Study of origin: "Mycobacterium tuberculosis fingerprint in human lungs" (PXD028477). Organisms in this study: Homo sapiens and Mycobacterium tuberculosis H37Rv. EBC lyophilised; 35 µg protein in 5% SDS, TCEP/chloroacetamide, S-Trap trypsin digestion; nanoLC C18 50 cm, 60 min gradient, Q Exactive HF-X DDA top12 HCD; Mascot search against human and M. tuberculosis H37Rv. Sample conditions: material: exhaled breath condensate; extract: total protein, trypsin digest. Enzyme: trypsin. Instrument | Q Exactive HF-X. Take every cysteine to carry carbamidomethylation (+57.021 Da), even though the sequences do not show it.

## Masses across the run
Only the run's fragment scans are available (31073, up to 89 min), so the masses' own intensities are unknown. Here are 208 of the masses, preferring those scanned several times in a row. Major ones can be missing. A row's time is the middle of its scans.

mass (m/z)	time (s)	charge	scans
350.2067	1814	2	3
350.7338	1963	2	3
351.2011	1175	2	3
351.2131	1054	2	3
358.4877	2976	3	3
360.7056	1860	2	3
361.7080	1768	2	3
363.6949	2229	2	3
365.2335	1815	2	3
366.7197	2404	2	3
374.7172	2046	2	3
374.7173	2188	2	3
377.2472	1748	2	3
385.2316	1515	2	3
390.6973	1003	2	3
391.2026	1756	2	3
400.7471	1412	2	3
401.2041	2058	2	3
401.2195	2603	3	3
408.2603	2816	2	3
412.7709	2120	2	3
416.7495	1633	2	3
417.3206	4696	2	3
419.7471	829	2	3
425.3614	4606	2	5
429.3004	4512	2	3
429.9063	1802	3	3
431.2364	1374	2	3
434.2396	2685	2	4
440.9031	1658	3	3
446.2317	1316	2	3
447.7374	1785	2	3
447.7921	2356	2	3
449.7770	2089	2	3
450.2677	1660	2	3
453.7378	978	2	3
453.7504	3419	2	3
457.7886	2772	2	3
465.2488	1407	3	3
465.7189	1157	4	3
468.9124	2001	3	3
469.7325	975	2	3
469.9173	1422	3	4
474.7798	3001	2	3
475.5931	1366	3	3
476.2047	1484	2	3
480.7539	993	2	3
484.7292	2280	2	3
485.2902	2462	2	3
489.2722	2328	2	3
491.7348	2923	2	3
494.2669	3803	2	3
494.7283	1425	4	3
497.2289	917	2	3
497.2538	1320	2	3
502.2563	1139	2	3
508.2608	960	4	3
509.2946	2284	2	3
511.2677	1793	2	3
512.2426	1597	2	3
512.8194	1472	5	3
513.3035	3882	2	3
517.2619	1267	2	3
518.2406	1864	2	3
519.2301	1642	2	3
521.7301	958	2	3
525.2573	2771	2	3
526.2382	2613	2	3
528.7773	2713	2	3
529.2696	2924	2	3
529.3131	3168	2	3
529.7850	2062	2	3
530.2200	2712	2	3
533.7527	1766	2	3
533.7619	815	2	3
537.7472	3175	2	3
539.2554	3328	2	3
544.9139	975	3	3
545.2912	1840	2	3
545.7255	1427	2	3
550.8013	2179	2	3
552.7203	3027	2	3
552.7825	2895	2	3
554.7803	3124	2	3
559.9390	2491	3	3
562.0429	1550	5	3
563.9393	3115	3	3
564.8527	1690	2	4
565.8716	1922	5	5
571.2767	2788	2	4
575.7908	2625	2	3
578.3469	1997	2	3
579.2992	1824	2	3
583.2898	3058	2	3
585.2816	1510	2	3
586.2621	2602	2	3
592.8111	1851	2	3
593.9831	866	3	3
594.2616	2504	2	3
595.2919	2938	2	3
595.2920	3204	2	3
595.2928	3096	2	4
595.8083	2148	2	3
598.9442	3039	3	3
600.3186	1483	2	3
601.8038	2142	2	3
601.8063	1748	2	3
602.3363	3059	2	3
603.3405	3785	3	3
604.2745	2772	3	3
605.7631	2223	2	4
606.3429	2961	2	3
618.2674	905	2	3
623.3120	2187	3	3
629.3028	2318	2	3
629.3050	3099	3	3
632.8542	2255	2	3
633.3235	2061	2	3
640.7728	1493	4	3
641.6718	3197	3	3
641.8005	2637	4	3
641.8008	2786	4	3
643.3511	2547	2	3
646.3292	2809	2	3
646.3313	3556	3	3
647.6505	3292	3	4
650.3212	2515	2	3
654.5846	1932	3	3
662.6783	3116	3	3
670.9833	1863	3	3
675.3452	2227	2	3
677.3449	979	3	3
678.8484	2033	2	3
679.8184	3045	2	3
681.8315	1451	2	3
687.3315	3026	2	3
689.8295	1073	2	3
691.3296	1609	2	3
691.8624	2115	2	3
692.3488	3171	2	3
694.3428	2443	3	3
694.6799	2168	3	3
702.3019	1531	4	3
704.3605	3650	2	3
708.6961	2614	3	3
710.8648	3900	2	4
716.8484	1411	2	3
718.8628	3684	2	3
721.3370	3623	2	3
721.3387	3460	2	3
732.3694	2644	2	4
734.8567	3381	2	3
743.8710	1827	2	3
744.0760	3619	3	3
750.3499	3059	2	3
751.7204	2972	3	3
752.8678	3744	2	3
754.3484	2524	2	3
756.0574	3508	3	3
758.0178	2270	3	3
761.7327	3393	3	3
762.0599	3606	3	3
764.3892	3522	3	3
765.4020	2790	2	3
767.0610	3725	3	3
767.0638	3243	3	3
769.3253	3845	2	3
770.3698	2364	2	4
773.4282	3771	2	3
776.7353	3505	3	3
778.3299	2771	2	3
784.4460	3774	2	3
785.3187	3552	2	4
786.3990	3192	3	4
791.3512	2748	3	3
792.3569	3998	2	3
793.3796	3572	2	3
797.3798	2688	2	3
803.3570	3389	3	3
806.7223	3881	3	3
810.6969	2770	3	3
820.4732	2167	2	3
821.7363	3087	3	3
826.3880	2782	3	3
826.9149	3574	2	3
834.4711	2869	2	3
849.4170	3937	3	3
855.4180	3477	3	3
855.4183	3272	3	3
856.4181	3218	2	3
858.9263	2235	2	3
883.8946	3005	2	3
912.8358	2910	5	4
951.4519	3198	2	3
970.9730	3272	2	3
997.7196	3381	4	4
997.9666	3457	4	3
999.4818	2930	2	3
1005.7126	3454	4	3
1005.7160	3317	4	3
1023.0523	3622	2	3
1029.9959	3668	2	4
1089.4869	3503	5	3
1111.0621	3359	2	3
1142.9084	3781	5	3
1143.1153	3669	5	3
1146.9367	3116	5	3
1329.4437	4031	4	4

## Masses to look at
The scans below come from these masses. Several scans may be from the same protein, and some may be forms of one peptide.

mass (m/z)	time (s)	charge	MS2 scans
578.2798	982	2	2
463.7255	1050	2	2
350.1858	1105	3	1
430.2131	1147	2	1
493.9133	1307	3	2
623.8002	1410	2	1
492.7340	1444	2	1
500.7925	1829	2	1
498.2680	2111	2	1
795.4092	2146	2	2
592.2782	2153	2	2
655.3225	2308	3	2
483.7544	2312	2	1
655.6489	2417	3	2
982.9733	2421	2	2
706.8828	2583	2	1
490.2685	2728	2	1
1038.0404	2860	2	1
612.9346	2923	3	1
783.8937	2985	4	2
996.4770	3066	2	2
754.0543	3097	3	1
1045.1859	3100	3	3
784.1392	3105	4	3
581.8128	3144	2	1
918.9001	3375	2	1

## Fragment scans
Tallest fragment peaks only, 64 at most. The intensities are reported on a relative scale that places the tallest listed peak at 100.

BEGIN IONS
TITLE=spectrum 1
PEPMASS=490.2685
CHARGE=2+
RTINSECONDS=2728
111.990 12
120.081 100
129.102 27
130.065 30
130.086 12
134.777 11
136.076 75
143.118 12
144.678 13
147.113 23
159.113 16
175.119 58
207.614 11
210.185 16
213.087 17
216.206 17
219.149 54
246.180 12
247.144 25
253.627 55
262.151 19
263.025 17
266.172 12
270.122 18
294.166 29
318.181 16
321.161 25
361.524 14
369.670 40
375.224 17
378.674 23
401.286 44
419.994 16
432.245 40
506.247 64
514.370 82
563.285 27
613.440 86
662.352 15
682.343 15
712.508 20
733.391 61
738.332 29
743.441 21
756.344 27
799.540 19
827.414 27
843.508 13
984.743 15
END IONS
Fragment ions: 147.11 y1 +K, 375.22 y3 +LD, 432.25 y4 +G, 563.29 y5 +M, 662.35 y6 +V, 733.39 y7 +A, 247.14 b2 +VF, 318.18 b3 +A, 129.10 y1-H2O, 130.09 y1-NH3, 219.15 a2, 120.08 F immonium
Match: VFAVMGLDK - 99%
Protein: Aspartate--tRNA(Asp/Asn) ligase (aspS, P9WFW3, Mycobacterium tuberculosis)
Apparently also in the isolation window: RHPDYSVVLLLR [z=3] - 175.12 y1, 294.17 b2, 401.29 y3, 506.25 b4, 514.37 y4, 613.44 y5, 712.51 y6, 756.34 b6, 799.54 y7

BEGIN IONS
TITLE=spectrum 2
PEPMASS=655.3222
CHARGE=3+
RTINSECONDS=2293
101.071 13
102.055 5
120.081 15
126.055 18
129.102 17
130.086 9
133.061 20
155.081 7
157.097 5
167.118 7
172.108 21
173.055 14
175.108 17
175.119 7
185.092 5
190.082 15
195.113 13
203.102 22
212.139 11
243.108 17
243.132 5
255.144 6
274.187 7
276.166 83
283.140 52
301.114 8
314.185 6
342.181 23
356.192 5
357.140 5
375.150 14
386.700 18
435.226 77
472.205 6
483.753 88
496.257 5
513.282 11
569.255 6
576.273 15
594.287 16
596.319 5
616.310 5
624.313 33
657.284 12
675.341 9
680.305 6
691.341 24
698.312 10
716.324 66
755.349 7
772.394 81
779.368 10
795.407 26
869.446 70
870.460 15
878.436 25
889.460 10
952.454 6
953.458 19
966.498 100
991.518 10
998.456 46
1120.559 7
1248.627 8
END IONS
Fragment ions: 175.12 y1 +R, 276.17 y2 +T, 576.27 y5 +AND, 675.34 y6 +V, 772.39 y7 +P, 386.70 y7^2+, 869.45 y8 +P, 435.23 y8^2+, 966.50 y9 +P, 483.75 y9^2+, 1248.63 y12 +PGQ, 795.41 y15^2+ +PPF, 203.10 b2 +TT, 375.15 b4 +GD, 472.21 b5 +P, 569.26 b6 +P, 716.32 b7 +F, 998.46 b10 +PGQ, 616.31 y12-NH3^2+, 185.09 b2-H2O, 357.14 b4-H2O, 698.31 b7-H2O, 175.11 a2, 155.08 PG internal, 167.12 PP-CO internal, 173.06 GD internal, 195.11 PP internal, 283.14 PGQ internal, 301.11 AND internal, 342.18 PPF internal, 496.26 PPFPG internal, 594.29 PPVAND internal, 624.31 PPFPGQ internal, 101.07 Q immonium, 120.08 F immonium
Match: TTGDPPFPGQPPPVANDTR - 99%
Protein: Alanine and proline-rich secreted protein Apa (apa, P9WIR7, Mycobacterium tuberculosis)

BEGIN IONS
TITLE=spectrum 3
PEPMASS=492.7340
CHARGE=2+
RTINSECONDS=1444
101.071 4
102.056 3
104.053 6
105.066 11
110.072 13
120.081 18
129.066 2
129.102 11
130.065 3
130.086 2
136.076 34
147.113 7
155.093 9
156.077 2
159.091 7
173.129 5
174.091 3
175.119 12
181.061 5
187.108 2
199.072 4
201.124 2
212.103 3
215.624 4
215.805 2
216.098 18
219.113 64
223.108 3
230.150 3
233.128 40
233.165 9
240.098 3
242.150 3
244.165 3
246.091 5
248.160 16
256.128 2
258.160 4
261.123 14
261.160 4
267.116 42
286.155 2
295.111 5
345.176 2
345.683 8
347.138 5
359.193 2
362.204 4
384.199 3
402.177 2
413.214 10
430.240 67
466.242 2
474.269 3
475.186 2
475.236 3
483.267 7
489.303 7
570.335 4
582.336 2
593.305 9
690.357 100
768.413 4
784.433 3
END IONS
Fragment ions: 175.12 y1 +R, 430.24 y4 +PGT, 215.62 y4^2+, 593.31 y5 +Y, 690.36 y6 +P, 345.68 y6^2+, 295.11 b2 +YM, 413.21 y4-NH3, 267.12 a2, 233.13 PY-CO internal, 256.13 PGT internal, 261.12 PY internal, 104.05 M immonium, 136.08 Y immonium
Match: YMPYPGTR - 90%
Protein: Alanine and proline-rich secreted protein Apa (apa, P9WIR7, Mycobacterium tuberculosis)

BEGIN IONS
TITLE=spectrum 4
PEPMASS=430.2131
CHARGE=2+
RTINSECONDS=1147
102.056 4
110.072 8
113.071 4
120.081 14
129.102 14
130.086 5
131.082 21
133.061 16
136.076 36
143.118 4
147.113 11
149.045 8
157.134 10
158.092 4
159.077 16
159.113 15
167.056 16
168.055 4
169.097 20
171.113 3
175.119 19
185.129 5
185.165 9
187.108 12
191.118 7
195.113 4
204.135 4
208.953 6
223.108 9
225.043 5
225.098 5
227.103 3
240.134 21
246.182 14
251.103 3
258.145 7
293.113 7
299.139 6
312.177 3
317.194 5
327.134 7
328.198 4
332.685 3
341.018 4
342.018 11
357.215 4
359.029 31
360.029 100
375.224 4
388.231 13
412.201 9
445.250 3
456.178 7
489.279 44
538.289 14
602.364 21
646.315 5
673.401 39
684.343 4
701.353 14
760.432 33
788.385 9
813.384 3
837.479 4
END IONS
Fragment ions: 147.11 y1 +K, 246.18 y2 +V, 375.22 y3 +E, 538.29 y4 +Y, 701.35 y5 +Y, 788.39 y6 +S, 159.08 b2 +AS, 129.10 y1-H2O, 130.09 y1-NH3, 357.22 y3-H2O, 131.08 a2, 102.06 E immonium, 136.08 Y immonium
Match: ASYYEVK - 95%
Protein: Alanine and proline-rich secreted protein Apa (apa, P9WIR7, Mycobacterium tuberculosis)

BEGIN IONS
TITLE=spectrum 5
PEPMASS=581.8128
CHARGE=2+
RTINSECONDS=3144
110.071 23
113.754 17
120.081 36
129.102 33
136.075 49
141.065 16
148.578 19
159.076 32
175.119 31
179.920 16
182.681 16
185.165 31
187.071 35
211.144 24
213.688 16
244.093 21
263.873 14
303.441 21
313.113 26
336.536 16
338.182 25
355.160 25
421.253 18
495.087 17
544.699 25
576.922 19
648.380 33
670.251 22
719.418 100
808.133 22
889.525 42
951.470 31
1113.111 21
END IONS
Fragment ions: 175.12 y1 +R, 421.25 y3 +VF, 648.38 y5 +QV, 719.42 y6 +A, 889.53 y8 +GI, 187.07 b2 +DA, 313.11 b4-H2O, 159.08 a2, 120.08 F immonium
Match: DASGIAQVVFR - 99%
Protein: Aspartate--tRNA(Asp/Asn) ligase (aspS, P9WFW3, Mycobacterium tuberculosis)

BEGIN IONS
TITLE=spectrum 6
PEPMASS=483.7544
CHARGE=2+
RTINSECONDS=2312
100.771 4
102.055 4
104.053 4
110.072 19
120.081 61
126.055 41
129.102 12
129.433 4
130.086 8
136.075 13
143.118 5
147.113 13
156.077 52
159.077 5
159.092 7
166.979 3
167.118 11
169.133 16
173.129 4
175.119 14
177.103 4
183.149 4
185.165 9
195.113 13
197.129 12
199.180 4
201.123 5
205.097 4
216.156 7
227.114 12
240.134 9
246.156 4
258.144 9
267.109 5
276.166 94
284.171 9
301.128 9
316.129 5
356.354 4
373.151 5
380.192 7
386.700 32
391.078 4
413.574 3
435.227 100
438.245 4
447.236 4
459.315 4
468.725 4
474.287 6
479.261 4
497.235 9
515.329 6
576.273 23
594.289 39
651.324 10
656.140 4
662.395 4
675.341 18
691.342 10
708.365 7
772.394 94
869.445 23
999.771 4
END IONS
Compared with scan 2, this peptide measures about 997.45 Da lighter. The peaks in common include that scan's y1, y2, y5, y6, y7, y7^2+, y8 and y8^2+.
Fragment ions: 175.12 y1 +R, 276.17 y2 +T, 576.27 y5 +AND, 675.34 y6 +V, 772.39 y7 +P, 386.70 y7^2+, 869.45 y8 +P, 435.23 y8^2+, 195.11 b2 +PP, 691.34 b7, 177.10 b2-H2O, 167.12 a2, 169.13 PV-CO internal, 197.13 PV internal, 479.26 PPVAN internal, 497.24 PVAND internal, 594.29 PPVAND internal
Match: PPPVANDTR - 99%
Protein: Alanine and proline-rich secreted protein Apa (apa, P9WIR7, Mycobacterium tuberculosis)

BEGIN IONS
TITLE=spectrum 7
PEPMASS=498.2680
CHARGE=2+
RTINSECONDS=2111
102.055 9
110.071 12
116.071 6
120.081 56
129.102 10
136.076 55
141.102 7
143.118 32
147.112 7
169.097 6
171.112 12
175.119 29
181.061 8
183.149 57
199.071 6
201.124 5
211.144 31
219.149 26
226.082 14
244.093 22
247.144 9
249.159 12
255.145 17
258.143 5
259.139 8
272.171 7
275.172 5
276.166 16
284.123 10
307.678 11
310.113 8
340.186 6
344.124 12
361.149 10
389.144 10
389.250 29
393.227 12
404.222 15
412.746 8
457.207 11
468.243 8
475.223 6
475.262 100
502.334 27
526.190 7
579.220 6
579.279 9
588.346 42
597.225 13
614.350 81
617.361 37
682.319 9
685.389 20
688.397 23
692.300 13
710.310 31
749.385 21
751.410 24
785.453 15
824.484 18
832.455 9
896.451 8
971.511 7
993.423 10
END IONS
Relative to scan 1, the neutral mass is about 16.00 Da heavier. Shared peaks include scan 1's b2 and y1. Shifted by that mass: that scan's y5 to 579.28, y7 to 749.39.
Fragment ions: 147.11 y1 +K, 579.28 y5, 749.39 y7 +AV, 896.45 y8 +F, 247.14 b2 +VF, 129.10 y1-H2O, 614.35 y6-CH4SO, 685.39 y7-CH4SO, 832.46 y8-CH4SO, 219.15 a2, 120.08 F immonium
Match: VFAVM(ox)GLDK - 90%
Protein: Aspartate--tRNA(Asp/Asn) ligase (aspS, P9WFW3, Mycobacterium tuberculosis)
Apparently also in the isolation window: LDGHTDAPADLLTR [z=3] - 175.12 y1, 276.17 y2, 389.25 y3, 502.33 y4, 617.36 y5, 688.40 y6, 710.31 b7, 785.45 y7, 971.51 y9, 993.42 b10

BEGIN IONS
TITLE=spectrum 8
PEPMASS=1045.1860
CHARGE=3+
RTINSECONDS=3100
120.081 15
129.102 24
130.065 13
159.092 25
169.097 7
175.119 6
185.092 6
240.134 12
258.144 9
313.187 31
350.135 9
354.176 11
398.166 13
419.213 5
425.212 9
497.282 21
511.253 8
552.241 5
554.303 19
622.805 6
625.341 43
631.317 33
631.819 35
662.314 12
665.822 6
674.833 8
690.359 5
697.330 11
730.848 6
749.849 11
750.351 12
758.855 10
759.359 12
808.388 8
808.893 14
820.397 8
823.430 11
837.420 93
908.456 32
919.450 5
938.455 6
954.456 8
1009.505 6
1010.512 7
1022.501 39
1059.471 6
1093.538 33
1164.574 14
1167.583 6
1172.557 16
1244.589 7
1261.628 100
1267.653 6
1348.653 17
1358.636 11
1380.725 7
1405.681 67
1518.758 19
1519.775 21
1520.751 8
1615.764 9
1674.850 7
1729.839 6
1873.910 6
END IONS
Fragment ions: 175.12 y1 +R, 497.28 y4 +PPQ, 554.30 y5 +G, 625.34 y6 +A, 837.42 y8 +PD, 419.21 y8^2+, 908.46 y9 +A, 1022.50 y10 +N, 1093.54 y11 +A, 1164.57 y12 +A, 1261.63 y13 +P, 631.32 y13^2+, 1348.65 y14 +S, 674.83 y14^2+, 1405.68 y15 +G, 1518.76 y16 +I, 1674.85 y18 +GV, 350.14 b3 +FSD, 662.31 b6 +PSK, 759.36 b7 +P, 1059.47 b10 +N(deam)GQ, 1172.56 b11 +I, 1358.64 b12 +W, 758.86 b14^2+ +TG, 1615.76 b15 +V, 808.39 b15^2+, 820.40 y8-NH3, 1244.59 y13-NH3, 622.81 y13-NH3^2+, 665.82 y14-H2O^2+, 749.85 b14-H2O^2+, 169.10 PA internal, 185.09 PS internal, 240.13 PAA internal, 258.14 TGV internal, 313.19 PSK internal, 354.18 PAAN internal, 398.17 PN(deam)GQ internal, 425.21 PAANA internal, 511.25 PN(deam)GQI internal, 697.33 PN(deam)GQIW internal, 120.08 F immonium, 159.09 W immonium, 631.82 y13^2+ 13C, 750.35 b14-H2O^2+ 13C, 808.89 b15^2+ 13C
Match: FSDPSKPN(deam)GQIWTGVIGSPAANAPDAGPPQR - 90%; alternatively FSDPSKPNGQ(deam)IWTGVIGSPAANAPDAGPPQR - 5%
Protein: Alanine and proline-rich secreted protein Apa (apa, P9WIR7, Mycobacterium tuberculosis)

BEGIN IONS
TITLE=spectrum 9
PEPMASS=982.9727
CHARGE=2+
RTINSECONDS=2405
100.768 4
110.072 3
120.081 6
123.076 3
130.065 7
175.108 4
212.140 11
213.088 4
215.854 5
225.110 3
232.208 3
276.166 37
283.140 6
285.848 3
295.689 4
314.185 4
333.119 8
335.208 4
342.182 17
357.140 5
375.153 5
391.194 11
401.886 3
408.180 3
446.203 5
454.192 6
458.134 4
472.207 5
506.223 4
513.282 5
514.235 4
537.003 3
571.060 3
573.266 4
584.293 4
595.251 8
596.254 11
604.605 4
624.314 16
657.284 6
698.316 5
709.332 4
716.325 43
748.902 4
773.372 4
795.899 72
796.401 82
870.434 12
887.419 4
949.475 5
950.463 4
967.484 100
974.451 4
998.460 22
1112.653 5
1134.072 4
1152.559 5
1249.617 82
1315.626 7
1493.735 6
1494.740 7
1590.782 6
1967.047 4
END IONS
Compared with scan 2, the neutral mass is about 0.99 Da heavier. Recurring here: scan 2's b4, b5, b7, b10 and y2. Shifted by that mass, divided by the ion's charge: that scan's y7 to 773.37, y8 to 870.43, y9 to 967.48, y12 to 1249.62, y15^2+ to 795.90.
Fragment ions: 276.17 y2 +TR, 391.19 y3 +D, 506.22 y4 +N(deam), 773.37 y7 +PVA, 870.43 y8 +P, 967.48 y9 +P, 1152.56 y11 +GQ, 1249.62 y12 +P, 1493.74 y14 +PF, 1590.78 y15 +P, 795.90 y15^2+, 375.15 b4, 472.21 b5 +P, 716.33 b7 +PF, 998.46 b10 +PGQ, 949.48 y9-H2O, 950.46 y9-NH3, 357.14 b4-H2O, 454.19 b5-H2O, 698.32 b7-H2O, 175.11 a2, 974.45 precursor-NH3^2+, 213.09 DP internal, 283.14 PGQ internal, 342.18 PPF internal, 624.31 PPFPGQ internal, 120.08 F immonium, 796.40 y15^2+ 13C, 1494.74 y14 13C
Match: TTGDPPFPGQPPPVAN(deam)DTR - 99%
Protein: Alanine and proline-rich secreted protein Apa (apa, P9WIR7, Mycobacterium tuberculosis)

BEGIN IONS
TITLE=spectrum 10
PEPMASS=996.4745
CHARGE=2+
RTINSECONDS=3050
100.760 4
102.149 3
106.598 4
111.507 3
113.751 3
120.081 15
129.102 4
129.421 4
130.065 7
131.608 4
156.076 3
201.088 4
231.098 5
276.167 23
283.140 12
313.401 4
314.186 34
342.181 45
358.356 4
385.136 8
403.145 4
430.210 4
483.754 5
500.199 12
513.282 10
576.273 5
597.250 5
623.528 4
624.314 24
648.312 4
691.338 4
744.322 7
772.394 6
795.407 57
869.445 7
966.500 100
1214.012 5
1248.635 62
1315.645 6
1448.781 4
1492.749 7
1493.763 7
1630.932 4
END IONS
Against scan 2, this peptide measures about 27.99 Da heavier. Shared peaks include scan 2's y2, y5, y7, y8, y9, y9^2+, y12 and y15^2+. Shifted by that mass: scan 2's b2 to 231.10, b4 to 403.15, b5 to 500.20, b6 to 597.25, b7 to 744.32.
Fragment ions: 276.17 y2 +TR, 576.27 y5 +AND, 772.39 y7 +PV, 869.45 y8 +P, 966.50 y9 +P, 483.75 y9^2+, 1248.64 y12 +PGQ, 1492.75 y14 +PF, 795.41 y15^2+ +P, 231.10 b2 +(fo)-TT, 403.15 b4 +GD, 500.20 b5 +P, 597.25 b6 +P, 744.32 b7 +F, 385.14 b4-H2O, 283.14 PGQ internal, 342.18 PPF internal, 430.21 FPGQ internal, 624.31 PPFPGQ internal, 120.08 F immonium, 1493.76 y14 13C
Match: (fo)-TTGDPPFPGQPPPVANDTR - 85%
Protein: Alanine and proline-rich secreted protein Apa (apa, P9WIR7, Mycobacterium tuberculosis)

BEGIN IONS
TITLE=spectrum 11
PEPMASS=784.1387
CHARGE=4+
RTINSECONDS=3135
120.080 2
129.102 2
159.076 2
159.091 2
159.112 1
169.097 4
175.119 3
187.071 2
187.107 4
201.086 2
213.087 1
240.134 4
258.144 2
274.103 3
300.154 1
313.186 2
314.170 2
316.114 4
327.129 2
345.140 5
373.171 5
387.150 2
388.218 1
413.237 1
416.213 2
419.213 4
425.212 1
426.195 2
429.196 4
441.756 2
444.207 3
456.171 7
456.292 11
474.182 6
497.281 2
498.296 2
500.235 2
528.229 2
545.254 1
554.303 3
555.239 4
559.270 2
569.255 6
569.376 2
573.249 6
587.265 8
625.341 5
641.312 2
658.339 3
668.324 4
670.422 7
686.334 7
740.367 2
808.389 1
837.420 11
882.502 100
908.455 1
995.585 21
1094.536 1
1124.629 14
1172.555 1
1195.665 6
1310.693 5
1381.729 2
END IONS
Same neutral mass as scan 8, in a different charge state. The peaks in common include scan 8's b15^2+, y1, y4, y5, y6, y8, y8^2+ and y9.
Fragment ions: 175.12 y1 +R, 497.28 y4 +PPQ, 554.30 y5 +G, 625.34 y6 +A, 740.37 y7 +D, 837.42 y8 +P, 419.21 y8^2+, 908.46 y9 +A, 1172.56 b11, 808.39 b15^2+, 120.08 F immonium, 159.09 W immonium
Match: FSDPSKPN(deam)GQIWTGVIGSPAANAPDAGPPQR - 70%
Protein: Alanine and proline-rich secreted protein Apa (apa, P9WIR7, Mycobacterium tuberculosis), if the peptide is right

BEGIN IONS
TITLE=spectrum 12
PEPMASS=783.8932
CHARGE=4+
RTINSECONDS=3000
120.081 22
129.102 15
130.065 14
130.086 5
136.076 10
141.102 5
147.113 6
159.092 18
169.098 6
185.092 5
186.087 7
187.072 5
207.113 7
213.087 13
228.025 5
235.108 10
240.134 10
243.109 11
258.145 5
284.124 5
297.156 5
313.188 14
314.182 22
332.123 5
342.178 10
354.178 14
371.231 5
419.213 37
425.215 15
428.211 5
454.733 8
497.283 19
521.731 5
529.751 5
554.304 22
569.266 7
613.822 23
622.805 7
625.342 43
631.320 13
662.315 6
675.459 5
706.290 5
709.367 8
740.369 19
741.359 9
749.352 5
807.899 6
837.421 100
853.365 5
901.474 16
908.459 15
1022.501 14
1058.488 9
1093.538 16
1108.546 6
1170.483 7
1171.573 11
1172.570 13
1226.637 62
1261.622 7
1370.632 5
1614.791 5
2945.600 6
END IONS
Relative to scan 8, the neutral mass is about 0.99 Da lighter. Shared peaks include scan 8's y6, y8, y8^2+, y9, y10, y11, y13 and y13^2+. Shifted by that mass, divided by the ion's charge: scan 8's b10 to 1058.49, b11 to 1171.57, b15 to 1614.79, b15^2+ to 807.90.
Fragment ions: 497.28 y4, 554.30 y5 +G, 625.34 y6 +A, 740.37 y7 +D, 837.42 y8 +P, 419.21 y8^2+, 908.46 y9 +A, 454.73 y9^2+, 1022.50 y10 +N, 1093.54 y11 +A, 1261.62 y13 +PA, 631.32 y13^2+, 235.11 b2 +FS, 662.32 b6, 1058.49 b10, 529.75 b10^2+, 1171.57 b11 +I, 1614.79 b15, 807.90 b15^2+, 622.81 y13-NH3^2+, 332.12 b3-H2O, 741.36 b7-H2O, 207.11 a2, 141.10 PA-CO internal, 169.10 PA internal, 185.09 PS internal, 186.09 GQ internal, 187.07 DA internal, 213.09 DP internal, 240.13 PAA internal, 258.15 TGV internal, 284.12 APD internal, 313.19 PSK internal, 354.18 PAAN internal, 371.23 TGVI internal, 425.22 PAANA internal, 428.21 DPSK internal, 120.08 F immonium, 159.09 W immonium, 1172.57 b11 13C
Match: FSDPSKPNGQIWTGVIGSPAANAPDAGPPQR - 90%
Protein: Alanine and proline-rich secreted protein Apa (apa, P9WIR7, Mycobacterium tuberculosis)

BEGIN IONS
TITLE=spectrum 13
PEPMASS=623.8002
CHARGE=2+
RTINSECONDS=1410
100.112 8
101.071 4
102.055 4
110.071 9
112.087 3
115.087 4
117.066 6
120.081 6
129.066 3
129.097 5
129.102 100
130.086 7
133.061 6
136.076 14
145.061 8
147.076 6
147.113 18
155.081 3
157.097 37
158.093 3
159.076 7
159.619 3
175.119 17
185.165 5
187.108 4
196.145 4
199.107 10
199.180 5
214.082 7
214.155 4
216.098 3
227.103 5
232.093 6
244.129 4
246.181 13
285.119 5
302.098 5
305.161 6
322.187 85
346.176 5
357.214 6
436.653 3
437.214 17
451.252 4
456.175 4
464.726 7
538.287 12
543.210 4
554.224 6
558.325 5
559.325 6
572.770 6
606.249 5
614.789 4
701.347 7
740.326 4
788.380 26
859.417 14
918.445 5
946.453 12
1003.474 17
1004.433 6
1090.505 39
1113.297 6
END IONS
Relative to scan 4, this peptide measures about 387.17 Da heavier. Shared peaks include that scan's y1, y2, y4, y5 and y6.
Fragment ions: 147.11 y1 +K, 246.18 y2 +V, 538.29 y4 +YE, 701.35 y5 +Y, 788.38 y6 +S, 859.42 y7 +A, 946.45 y8 +S, 1003.47 y9 +G, 1090.51 y10 +S, 157.10 b2 +GV, 244.13 b3 +S, 130.09 y1-NH3, 357.21 y3-H2O, 464.73 y8-H2O^2+, 129.10 a2, 614.79 precursor-H2O^2+, 117.07 SG-CO internal, 145.06 SG internal, 159.08 SA internal, 187.11 VS internal, 214.08 SGS-H2O internal, 216.10 GSA internal, 232.09 SGS internal, 456.18 YYE internal, 543.21 SYYE internal, 102.06 E immonium, 136.08 Y immonium
Match: GVSGSASYYEVK - 99%
Protein: Alanine and proline-rich secreted protein Apa (apa, P9WIR7, Mycobacterium tuberculosis)

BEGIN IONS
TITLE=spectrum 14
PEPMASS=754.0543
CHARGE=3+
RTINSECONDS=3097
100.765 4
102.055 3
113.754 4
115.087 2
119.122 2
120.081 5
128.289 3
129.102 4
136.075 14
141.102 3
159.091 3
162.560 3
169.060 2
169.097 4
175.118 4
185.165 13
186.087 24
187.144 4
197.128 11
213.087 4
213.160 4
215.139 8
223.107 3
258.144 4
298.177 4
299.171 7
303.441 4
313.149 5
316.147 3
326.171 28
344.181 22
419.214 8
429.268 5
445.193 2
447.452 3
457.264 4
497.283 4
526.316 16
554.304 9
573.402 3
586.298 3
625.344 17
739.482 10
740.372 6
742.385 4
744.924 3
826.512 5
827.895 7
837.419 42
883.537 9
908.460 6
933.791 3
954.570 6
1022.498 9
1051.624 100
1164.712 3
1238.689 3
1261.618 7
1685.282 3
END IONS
Against scan 12, the neutral mass is about 872.40 Da lighter. Shared peaks include scan 12's y5, y6, y7, y8, y8^2+, y9, y10 and y13. Shifted by that mass: scan 12's b10 to 186.09 (b2 here), b11 to 299.17 (b3 here), b15 to 742.39 (b7 here).
Fragment ions: 175.12 y1 +R, 497.28 y4 +PPQ, 554.30 y5 +G, 625.34 y6 +A, 740.37 y7 +D, 837.42 y8 +P, 419.21 y8^2+, 908.46 y9 +A, 1022.50 y10 +N, 1261.62 y13 +PAA, 186.09 b2 +GQ, 299.17 b3 +I, 586.30 b5 +WT, 742.39 b7 +GV, 169.06 b2-NH3, 258.14 TGV internal, 313.15 GSPA internal, 159.09 W immonium
Match: GQIWTGVIGSPAANAPDAGPPQR - 99%
Protein: Alanine and proline-rich secreted protein Apa (apa, P9WIR7, Mycobacterium tuberculosis)

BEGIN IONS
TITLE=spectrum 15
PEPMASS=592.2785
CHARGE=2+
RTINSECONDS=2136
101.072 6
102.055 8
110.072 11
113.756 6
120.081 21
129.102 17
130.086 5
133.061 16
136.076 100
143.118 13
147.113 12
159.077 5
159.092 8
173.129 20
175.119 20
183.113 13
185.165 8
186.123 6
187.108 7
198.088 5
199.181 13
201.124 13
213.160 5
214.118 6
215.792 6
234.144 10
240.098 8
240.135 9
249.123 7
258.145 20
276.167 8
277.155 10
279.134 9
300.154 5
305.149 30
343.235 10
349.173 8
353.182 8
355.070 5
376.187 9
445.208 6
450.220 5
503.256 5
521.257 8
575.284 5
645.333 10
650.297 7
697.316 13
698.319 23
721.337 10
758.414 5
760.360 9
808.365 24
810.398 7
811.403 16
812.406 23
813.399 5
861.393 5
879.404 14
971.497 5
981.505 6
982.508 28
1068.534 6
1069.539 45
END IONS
Fragment ions: 147.11 y1 +K, 234.14 y2 +S, 349.17 y3 +D, 450.22 y4 +T, 521.26 y5 +A, 650.30 y6 +E, 721.34 y7 +A, 808.37 y8 +S, 879.40 y9 +A, 305.15 b2 +(fo)-LY, 376.19 b3 +A, 129.10 y1-H2O, 130.09 y1-NH3, 861.39 y9-H2O, 445.21 b4-H2O, 277.16 a2, 102.06 E immonium, 136.08 Y immonium
Match: (fo)-LYASAEATDSK - 80%
Protein: Alanine and proline-rich secreted protein Apa (apa, P9WIR7, Mycobacterium tuberculosis), if the peptide is right

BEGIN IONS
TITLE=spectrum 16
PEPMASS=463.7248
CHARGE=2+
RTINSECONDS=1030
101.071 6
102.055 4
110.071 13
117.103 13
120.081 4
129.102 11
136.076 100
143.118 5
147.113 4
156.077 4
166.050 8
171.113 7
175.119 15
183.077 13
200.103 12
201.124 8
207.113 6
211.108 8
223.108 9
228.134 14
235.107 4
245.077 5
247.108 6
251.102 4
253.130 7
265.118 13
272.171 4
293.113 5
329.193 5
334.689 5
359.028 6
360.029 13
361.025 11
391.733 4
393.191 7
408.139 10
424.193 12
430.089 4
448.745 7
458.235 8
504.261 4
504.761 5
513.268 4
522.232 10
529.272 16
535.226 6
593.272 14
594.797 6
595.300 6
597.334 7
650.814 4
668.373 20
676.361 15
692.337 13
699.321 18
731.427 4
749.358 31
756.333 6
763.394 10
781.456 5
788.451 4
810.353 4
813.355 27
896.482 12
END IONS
Fragment ions: 175.12 y1 +R, 393.19 y3 +AM(ox), 522.23 y4 +E, 593.27 y5 +A, 756.33 y6 +Y, 813.36 y7 +G, 171.11 b2 +IG, 329.19 y3-CH4SO, 458.24 y4-CH4SO, 529.27 y5-CH4SO, 692.34 y6-CH4SO, 749.36 y7-CH4SO, 143.12 a2, 102.06 E immonium, 136.08 Y immonium
Match: IGYAEAM(ox)R - 99%
Protein: Aspartate--tRNA(Asp/Asn) ligase (aspS, P9WFW3, Mycobacterium tuberculosis)

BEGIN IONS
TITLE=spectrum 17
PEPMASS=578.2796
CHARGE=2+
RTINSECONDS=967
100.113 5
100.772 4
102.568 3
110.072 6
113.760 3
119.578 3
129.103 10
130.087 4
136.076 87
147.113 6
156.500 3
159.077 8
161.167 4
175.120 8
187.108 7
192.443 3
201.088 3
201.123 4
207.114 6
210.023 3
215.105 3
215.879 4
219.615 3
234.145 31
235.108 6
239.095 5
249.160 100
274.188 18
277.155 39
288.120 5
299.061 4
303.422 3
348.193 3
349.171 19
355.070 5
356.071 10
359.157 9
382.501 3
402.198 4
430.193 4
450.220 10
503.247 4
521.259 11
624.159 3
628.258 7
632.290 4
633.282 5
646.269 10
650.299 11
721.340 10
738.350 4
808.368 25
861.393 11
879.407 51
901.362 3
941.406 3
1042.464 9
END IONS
Fragment ions: 147.11 y1 +K, 234.15 y2 +S, 349.17 y3 +D, 450.22 y4 +T, 521.26 y5 +A, 650.30 y6 +E, 721.34 y7 +A, 808.37 y8 +S, 879.41 y9 +A, 1042.46 y10 +Y, 277.16 b2 +LY, 348.19 b3 +A, 129.10 y1-H2O, 130.09 y1-NH3, 503.25 y5-H2O, 632.29 y6-H2O, 861.39 y9-H2O, 249.16 a2, 159.08 AS internal, 201.09 AE internal, 207.11 YA-CO internal, 235.11 YA internal, 288.12 SAE internal, 359.16 ASAE internal, 136.08 Y immonium
Match: LYASAEATDSK - 99%
Protein: Alanine and proline-rich secreted protein Apa (apa, P9WIR7, Mycobacterium tuberculosis)

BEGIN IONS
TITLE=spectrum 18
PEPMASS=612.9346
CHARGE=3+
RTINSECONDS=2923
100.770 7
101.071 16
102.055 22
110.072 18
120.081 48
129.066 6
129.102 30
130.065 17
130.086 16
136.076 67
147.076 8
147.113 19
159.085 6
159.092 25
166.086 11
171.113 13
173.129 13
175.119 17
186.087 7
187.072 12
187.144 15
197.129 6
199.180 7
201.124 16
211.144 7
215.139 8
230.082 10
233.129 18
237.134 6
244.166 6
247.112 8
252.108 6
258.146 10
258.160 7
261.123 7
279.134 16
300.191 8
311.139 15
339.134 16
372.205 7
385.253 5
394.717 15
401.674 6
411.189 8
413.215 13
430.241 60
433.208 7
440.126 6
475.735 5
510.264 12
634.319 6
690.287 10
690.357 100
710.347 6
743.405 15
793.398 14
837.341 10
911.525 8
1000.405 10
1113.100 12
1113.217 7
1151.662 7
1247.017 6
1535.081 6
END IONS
Against scan 3, the neutral mass is about 852.33 Da heavier. Recurring here: scan 3's y1, y4 and y6.
Fragment ions: 175.12 y1 +R, 430.24 y4 +PGT, 690.36 y6 +PY, 171.11 b2 +LG, 258.15 b3 +S, 837.34 b8, 1000.41 b9 +Y, 258.16 y2-H2O, 413.22 y4-NH3, 102.06 E immonium, 120.08 F immonium, 136.08 Y immonium
Match: LGSDMGEFYM(ox)PYPGTR - 98%
Protein: Alanine and proline-rich secreted protein Apa (apa, P9WIR7, Mycobacterium tuberculosis)

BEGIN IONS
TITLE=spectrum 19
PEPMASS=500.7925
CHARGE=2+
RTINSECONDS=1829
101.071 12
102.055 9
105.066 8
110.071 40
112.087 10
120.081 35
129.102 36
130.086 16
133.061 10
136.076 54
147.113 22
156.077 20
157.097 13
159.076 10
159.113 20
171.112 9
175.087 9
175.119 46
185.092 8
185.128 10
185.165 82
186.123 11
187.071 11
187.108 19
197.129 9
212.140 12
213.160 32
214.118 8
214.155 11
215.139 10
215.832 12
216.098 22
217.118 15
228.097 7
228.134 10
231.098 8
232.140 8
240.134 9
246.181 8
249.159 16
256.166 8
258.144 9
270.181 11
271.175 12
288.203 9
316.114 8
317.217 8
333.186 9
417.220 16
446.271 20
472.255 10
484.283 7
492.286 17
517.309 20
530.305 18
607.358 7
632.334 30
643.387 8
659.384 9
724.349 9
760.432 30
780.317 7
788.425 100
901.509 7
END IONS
Fragment ions: 175.12 y1 +R, 288.20 y2 +I, 446.27 y4 +GT, 517.31 y5 +A, 632.33 y6 +D, 788.43 y8 +GV, 901.51 y9 +I, 213.16 b2 +VI, 270.18 b3 +G, 271.18 y2-NH3, 185.17 a2, 112.09 R-NH3 immonium
Match: VIGVDAGTIR - 99%
Protein: Conserved protein (Rv3179, O53329, Mycobacterium tuberculosis)

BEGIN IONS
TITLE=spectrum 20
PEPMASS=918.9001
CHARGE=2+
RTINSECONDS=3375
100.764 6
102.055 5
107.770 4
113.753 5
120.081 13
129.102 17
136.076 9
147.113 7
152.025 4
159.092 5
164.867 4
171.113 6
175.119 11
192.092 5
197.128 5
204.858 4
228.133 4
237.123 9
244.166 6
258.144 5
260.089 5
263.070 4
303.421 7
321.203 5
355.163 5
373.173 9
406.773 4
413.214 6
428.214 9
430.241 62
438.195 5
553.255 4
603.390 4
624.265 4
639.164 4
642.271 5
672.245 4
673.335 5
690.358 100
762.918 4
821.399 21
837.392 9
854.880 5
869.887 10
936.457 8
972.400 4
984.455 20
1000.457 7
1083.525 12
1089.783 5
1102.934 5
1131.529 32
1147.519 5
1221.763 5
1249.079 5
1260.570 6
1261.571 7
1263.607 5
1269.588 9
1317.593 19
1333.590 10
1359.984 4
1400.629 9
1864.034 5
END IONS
The same neutral mass as scan 18, in a different charge state, but 8 min later. A modification may sit on another residue here, which would move the fragments between the two sites. Shared peaks include that scan's b2, b3, y1, y4 and y6.
Fragment ions: 175.12 y1 +R, 430.24 y4 +PGT, 690.36 y6 +PY, 821.40 y7 +M, 984.46 y8 +Y, 1131.53 y9 +F, 1260.57 y10 +E, 1317.59 y11 +G, 171.11 b2 +LG, 258.14 b3 +S, 373.17 b4 +D, 413.21 y4-NH3, 673.34 y6-NH3, 1400.63 y12-CH4SO, 355.16 b4-H2O, 642.27 b7-CH4SO, 260.09 GSD internal, 263.07 DM(ox) internal, 102.06 E immonium, 120.08 F immonium, 136.08 Y immonium, 1261.57 y10 13C
Match: LGSDM(ox)GEFYMPYPGTR - 99%
Protein: Alanine and proline-rich secreted protein Apa (apa, P9WIR7, Mycobacterium tuberculosis)

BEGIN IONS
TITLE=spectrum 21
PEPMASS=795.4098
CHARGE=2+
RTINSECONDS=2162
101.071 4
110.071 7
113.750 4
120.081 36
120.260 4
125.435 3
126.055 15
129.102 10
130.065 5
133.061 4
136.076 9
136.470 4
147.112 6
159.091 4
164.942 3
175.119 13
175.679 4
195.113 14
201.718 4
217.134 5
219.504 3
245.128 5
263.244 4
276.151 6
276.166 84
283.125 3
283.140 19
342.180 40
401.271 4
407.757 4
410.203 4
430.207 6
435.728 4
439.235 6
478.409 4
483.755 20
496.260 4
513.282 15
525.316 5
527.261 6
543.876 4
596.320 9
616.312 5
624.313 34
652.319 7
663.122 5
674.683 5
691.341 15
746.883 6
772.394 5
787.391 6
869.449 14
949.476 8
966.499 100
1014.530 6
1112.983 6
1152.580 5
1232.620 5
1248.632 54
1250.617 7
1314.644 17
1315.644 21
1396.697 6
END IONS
Relative to scan 2, this peptide measures about 374.14 Da lighter. Recurring here: scan 2's y1, y2, y7, y8, y9, y9^2+ and y12. Shifted by that mass: that scan's b6 to 195.11 (b2 here), b7 to 342.18 (b3 here), b10 to 624.31 (b6 here).
Fragment ions: 175.12 y1 +R, 276.17 y2 +T, 772.39 y7, 869.45 y8 +P, 966.50 y9 +P, 483.76 y9^2+, 1248.63 y12 +PGQ, 746.88 y14^2+ +PF, 195.11 b2 +PP, 342.18 b3 +F, 439.24 b4 +P, 496.26 b5 +G, 624.31 b6 +Q, 1014.53 b10, 1314.64 b13 +AND, 949.48 y9-NH3, 616.31 y12-NH3^2+, 596.32 a6, 217.13 PF-CO internal, 245.13 PF internal, 283.14 PGQ internal, 430.21 FPGQ internal, 527.26 PFPGQ internal, 101.07 Q immonium, 120.08 F immonium, 1315.64 b13 13C
Match: PPFPGQPPPVANDTR - 99%
Protein: Alanine and proline-rich secreted protein Apa (apa, P9WIR7, Mycobacterium tuberculosis)

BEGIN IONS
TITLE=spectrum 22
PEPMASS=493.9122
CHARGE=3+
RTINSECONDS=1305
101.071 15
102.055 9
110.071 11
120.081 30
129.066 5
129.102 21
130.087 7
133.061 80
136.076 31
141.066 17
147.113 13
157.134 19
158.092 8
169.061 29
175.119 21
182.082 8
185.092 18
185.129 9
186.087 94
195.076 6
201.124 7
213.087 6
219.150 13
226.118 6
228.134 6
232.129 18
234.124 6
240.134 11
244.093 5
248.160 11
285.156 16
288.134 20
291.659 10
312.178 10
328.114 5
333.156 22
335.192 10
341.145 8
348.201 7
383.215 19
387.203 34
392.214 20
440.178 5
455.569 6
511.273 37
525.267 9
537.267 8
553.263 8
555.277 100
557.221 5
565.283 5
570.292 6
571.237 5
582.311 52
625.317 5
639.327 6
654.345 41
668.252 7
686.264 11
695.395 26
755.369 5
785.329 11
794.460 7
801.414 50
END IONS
Fragment ions: 175.12 y1 +R, 312.18 y2 +H, 383.22 y3 +A, 511.27 y4 +Q, 582.31 y5 +A, 291.66 y5^2+, 695.40 y6 +L, 348.20 y6^2+, 794.46 y7 +V, 570.29 y10^2+ +DTE, 455.57 y12^3+ +PQ, 213.09 b2 +DP, 341.15 b3 +Q, 557.22 b5 +DT, 686.26 b6 +E, 785.33 b7 +V, 158.09 y1-NH3, 565.28 y5-NH3, 625.32 y11-H2O^2+, 195.08 b2-H2O, 668.25 b6-H2O, 185.09 a2, 571.24 PQDTE internal, 101.07 Q immonium, 102.06 E immonium, 110.07 H immonium
Match: DPQDTEVLAQAHR - 99%
Protein: Aspartate--tRNA(Asp/Asn) ligase (aspS, P9WFW3, Mycobacterium tuberculosis)
Apparently also in the isolation window: ANFVYGSTK [z=2] - 147.11 y1, 186.09 b2, 248.16 y2, 333.16 b3, 335.19 y3, 392.21 y4, 555.28 y5, 654.35 y6, 801.41 y7

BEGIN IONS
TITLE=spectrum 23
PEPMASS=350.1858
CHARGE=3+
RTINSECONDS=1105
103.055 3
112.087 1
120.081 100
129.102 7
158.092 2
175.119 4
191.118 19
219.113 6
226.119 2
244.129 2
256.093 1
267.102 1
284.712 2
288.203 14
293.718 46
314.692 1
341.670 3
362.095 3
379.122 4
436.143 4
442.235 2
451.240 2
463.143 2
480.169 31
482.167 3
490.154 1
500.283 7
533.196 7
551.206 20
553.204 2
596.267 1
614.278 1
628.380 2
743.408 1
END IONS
Fragment ions: 175.12 y1 +R, 288.20 y2 +L, 500.28 y4 +PD, 628.38 y5 +K, 314.69 y5^2+, 743.41 y6 +D, 451.24 y8^2+ +GT, 158.09 y1-NH3, 442.24 y8-H2O^2+, 244.13 DK internal, 112.09 R-NH3 immonium, 120.08 F immonium
Match: FGTDKPDLR - 99%
Protein: Aspartate--tRNA(Asp/Asn) ligase (aspS, P9WFW3, Mycobacterium tuberculosis)

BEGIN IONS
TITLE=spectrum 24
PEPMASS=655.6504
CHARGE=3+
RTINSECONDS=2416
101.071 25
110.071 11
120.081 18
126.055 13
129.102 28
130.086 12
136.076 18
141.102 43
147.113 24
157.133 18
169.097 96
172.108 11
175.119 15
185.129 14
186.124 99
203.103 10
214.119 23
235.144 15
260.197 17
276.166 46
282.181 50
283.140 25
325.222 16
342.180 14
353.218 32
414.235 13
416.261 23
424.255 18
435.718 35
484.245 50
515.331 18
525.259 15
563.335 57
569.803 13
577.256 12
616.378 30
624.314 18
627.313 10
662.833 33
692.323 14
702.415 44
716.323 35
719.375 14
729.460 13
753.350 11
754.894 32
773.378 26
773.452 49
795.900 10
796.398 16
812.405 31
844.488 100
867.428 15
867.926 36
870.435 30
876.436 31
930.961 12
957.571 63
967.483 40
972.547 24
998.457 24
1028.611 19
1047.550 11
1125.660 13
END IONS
The same neutral mass as scan 9, in a different charge state and at about the same time. Shared peaks include that scan's b7, b10, y2, y7, y8, y9 and y15^2+.
Fragment ions: 175.12 y1 +R, 276.17 y2 +T, 577.26 y5 +AN(deam)D, 773.38 y7 +PV, 870.44 y8 +P, 435.72 y8^2+, 967.48 y9 +P, 484.25 y9^2+, 795.90 y15^2+, 203.10 b2 +TT, 716.32 b7, 998.46 b10 +PGQ, 101.07 Q immonium, 120.08 F immonium, 796.40 y15^2+ 13C
Match: TTGDPPFPGQPPPVAN(deam)DTR - 95%
Protein: Alanine and proline-rich secreted protein Apa (apa, P9WIR7, Mycobacterium tuberculosis)

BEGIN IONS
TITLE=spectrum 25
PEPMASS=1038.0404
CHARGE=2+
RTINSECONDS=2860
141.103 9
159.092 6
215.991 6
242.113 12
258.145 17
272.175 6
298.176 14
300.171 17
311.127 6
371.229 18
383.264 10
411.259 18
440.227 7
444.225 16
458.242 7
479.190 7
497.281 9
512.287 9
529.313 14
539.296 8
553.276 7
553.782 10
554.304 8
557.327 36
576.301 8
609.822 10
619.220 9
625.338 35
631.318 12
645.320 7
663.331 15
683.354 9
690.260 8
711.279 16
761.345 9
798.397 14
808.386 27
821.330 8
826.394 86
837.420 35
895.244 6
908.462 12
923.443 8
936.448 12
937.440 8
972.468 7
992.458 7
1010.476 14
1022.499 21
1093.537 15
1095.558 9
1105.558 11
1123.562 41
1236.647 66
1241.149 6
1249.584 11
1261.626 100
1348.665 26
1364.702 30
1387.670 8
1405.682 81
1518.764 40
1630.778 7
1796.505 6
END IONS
Relative to scan 14, this peptide measures about 185.07 Da lighter. The peaks in common include that scan's y4, y5, y6, y8, y9, y10 and y13.
Fragment ions: 497.28 y4, 554.30 y5 +G, 625.34 y6 +A, 837.42 y8 +PD, 908.46 y9 +A, 1022.50 y10 +N, 1093.54 y11 +A, 1261.63 y13 +PA, 631.32 y13^2+, 1348.67 y14 +S, 1405.68 y15 +G, 1518.76 y16 +I, 300.17 b2 +IW, 458.24 b4 +TG, 1387.67 y15-H2O, 440.23 b4-H2O, 539.30 b5-H2O, 272.18 a2, 242.11 GSP internal, 258.15 TGV internal, 371.23 TGVI internal, 444.23 WTGV internal, 159.09 W immonium
Match: IWTGVIGSPAANAPDAGPPQR - 99%
Protein: Alanine and proline-rich secreted protein Apa (apa, P9WIR7, Mycobacterium tuberculosis)

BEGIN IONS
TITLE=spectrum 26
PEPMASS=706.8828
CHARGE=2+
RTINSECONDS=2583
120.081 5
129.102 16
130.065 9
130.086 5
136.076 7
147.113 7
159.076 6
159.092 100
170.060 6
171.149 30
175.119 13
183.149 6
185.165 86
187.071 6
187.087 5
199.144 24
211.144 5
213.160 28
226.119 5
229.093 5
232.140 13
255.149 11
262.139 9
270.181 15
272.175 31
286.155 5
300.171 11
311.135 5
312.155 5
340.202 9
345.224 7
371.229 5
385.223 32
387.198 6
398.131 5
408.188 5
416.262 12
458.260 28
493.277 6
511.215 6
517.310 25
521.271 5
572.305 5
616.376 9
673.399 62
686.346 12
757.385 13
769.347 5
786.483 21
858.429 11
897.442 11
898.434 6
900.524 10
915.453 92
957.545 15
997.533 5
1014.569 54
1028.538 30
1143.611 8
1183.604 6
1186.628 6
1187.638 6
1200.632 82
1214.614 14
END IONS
Fragment ions: 147.11 y1 +K, 262.14 y2 +D, 458.26 y4 +PV, 572.31 y5 +N, 686.35 y6 +N, 757.39 y7 +A, 858.43 y8 +T, 915.45 y9 +G, 1028.54 y10 +L, 1214.61 y11 +W, 199.14 b2 +VV, 385.22 b3 +W, 129.10 y1-H2O, 130.09 y1-NH3, 897.44 y9-H2O, 898.43 y9-NH3, 171.15 a2, 312.16 PVD internal, 159.09 W immonium
Match: VVWLGTANNPVDK - 99%
Protein: Alanine and proline-rich secreted protein Apa (apa, P9WIR7, Mycobacterium tuberculosis)

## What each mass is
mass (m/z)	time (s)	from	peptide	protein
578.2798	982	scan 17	LYASAEATDSK	apa
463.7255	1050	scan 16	IGYAEAM(ox)R	aspS
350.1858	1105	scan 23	FGTDKPDLR	aspS
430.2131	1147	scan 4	ASYYEVK	apa
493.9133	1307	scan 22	DPQDTEVLAQAHR	aspS
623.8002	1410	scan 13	GVSGSASYYEVK	apa
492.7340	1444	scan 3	YMPYPGTR	apa
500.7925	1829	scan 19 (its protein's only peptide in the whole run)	VIGVDAGTIR	Conserved protein (O53329) (rests on one peptide)
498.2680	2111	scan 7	VFAVM(ox)GLDK	aspS
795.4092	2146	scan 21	PPFPGQPPPVANDTR	apa
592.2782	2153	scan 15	(fo)-LYASAEATDSK (uncertain)	apa, if the peptide is right
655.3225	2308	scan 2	TTGDPPFPGQPPPVANDTR	apa
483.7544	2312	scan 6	PPPVANDTR	apa
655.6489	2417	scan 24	TTGDPPFPGQPPPVAN(deam)DTR	apa
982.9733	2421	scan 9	TTGDPPFPGQPPPVAN(deam)DTR	apa
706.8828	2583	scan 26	VVWLGTANNPVDK	apa
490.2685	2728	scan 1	VFAVMGLDK	aspS
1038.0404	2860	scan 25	IWTGVIGSPAANAPDAGPPQR	apa
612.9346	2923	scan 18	LGSDMGEFYM(ox)PYPGTR	apa
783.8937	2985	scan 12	FSDPSKPNGQIWTGVIGSPAANAPDAGPPQR	apa
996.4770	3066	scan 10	(fo)-TTGDPPFPGQPPPVANDTR	apa
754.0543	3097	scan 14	GQIWTGVIGSPAANAPDAGPPQR	apa
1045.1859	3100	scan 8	FSDPSKPN(deam)GQIWTGVIGSPAANAPDAGPPQR (site uncertain)	apa
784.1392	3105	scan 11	FSDPSKPN(deam)GQIWTGVIGSPAANAPDAGPPQR (uncertain)	apa, if the peptide is right
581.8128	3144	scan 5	DASGIAQVVFR	aspS
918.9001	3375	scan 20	LGSDM(ox)GEFYMPYPGTR	apa

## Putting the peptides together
- Scans 1, 5, 7, 16, 22 and 23: 5 peptides of Aspartate--tRNA(Asp/Asn) ligase (aspS, P9WFW3, Mycobacterium tuberculosis). These scans cover residues 41-64, 272-279, 281-289 and 502-510 of its 594 residues.
- Scans 2, 3, 4, 6, 8, 9, 10, 12, 13, 14, 17, 18, 20, 21, 24, 25 and 26: 12 peptides of Alanine and proline-rich secreted protein Apa (apa, P9WIR7, Mycobacterium tuberculosis). These scans cover residues 146-164, 174-184, 189-204, 216-258 and 261-273 of its 325 residues. Scans 11 and 15 may belong here too.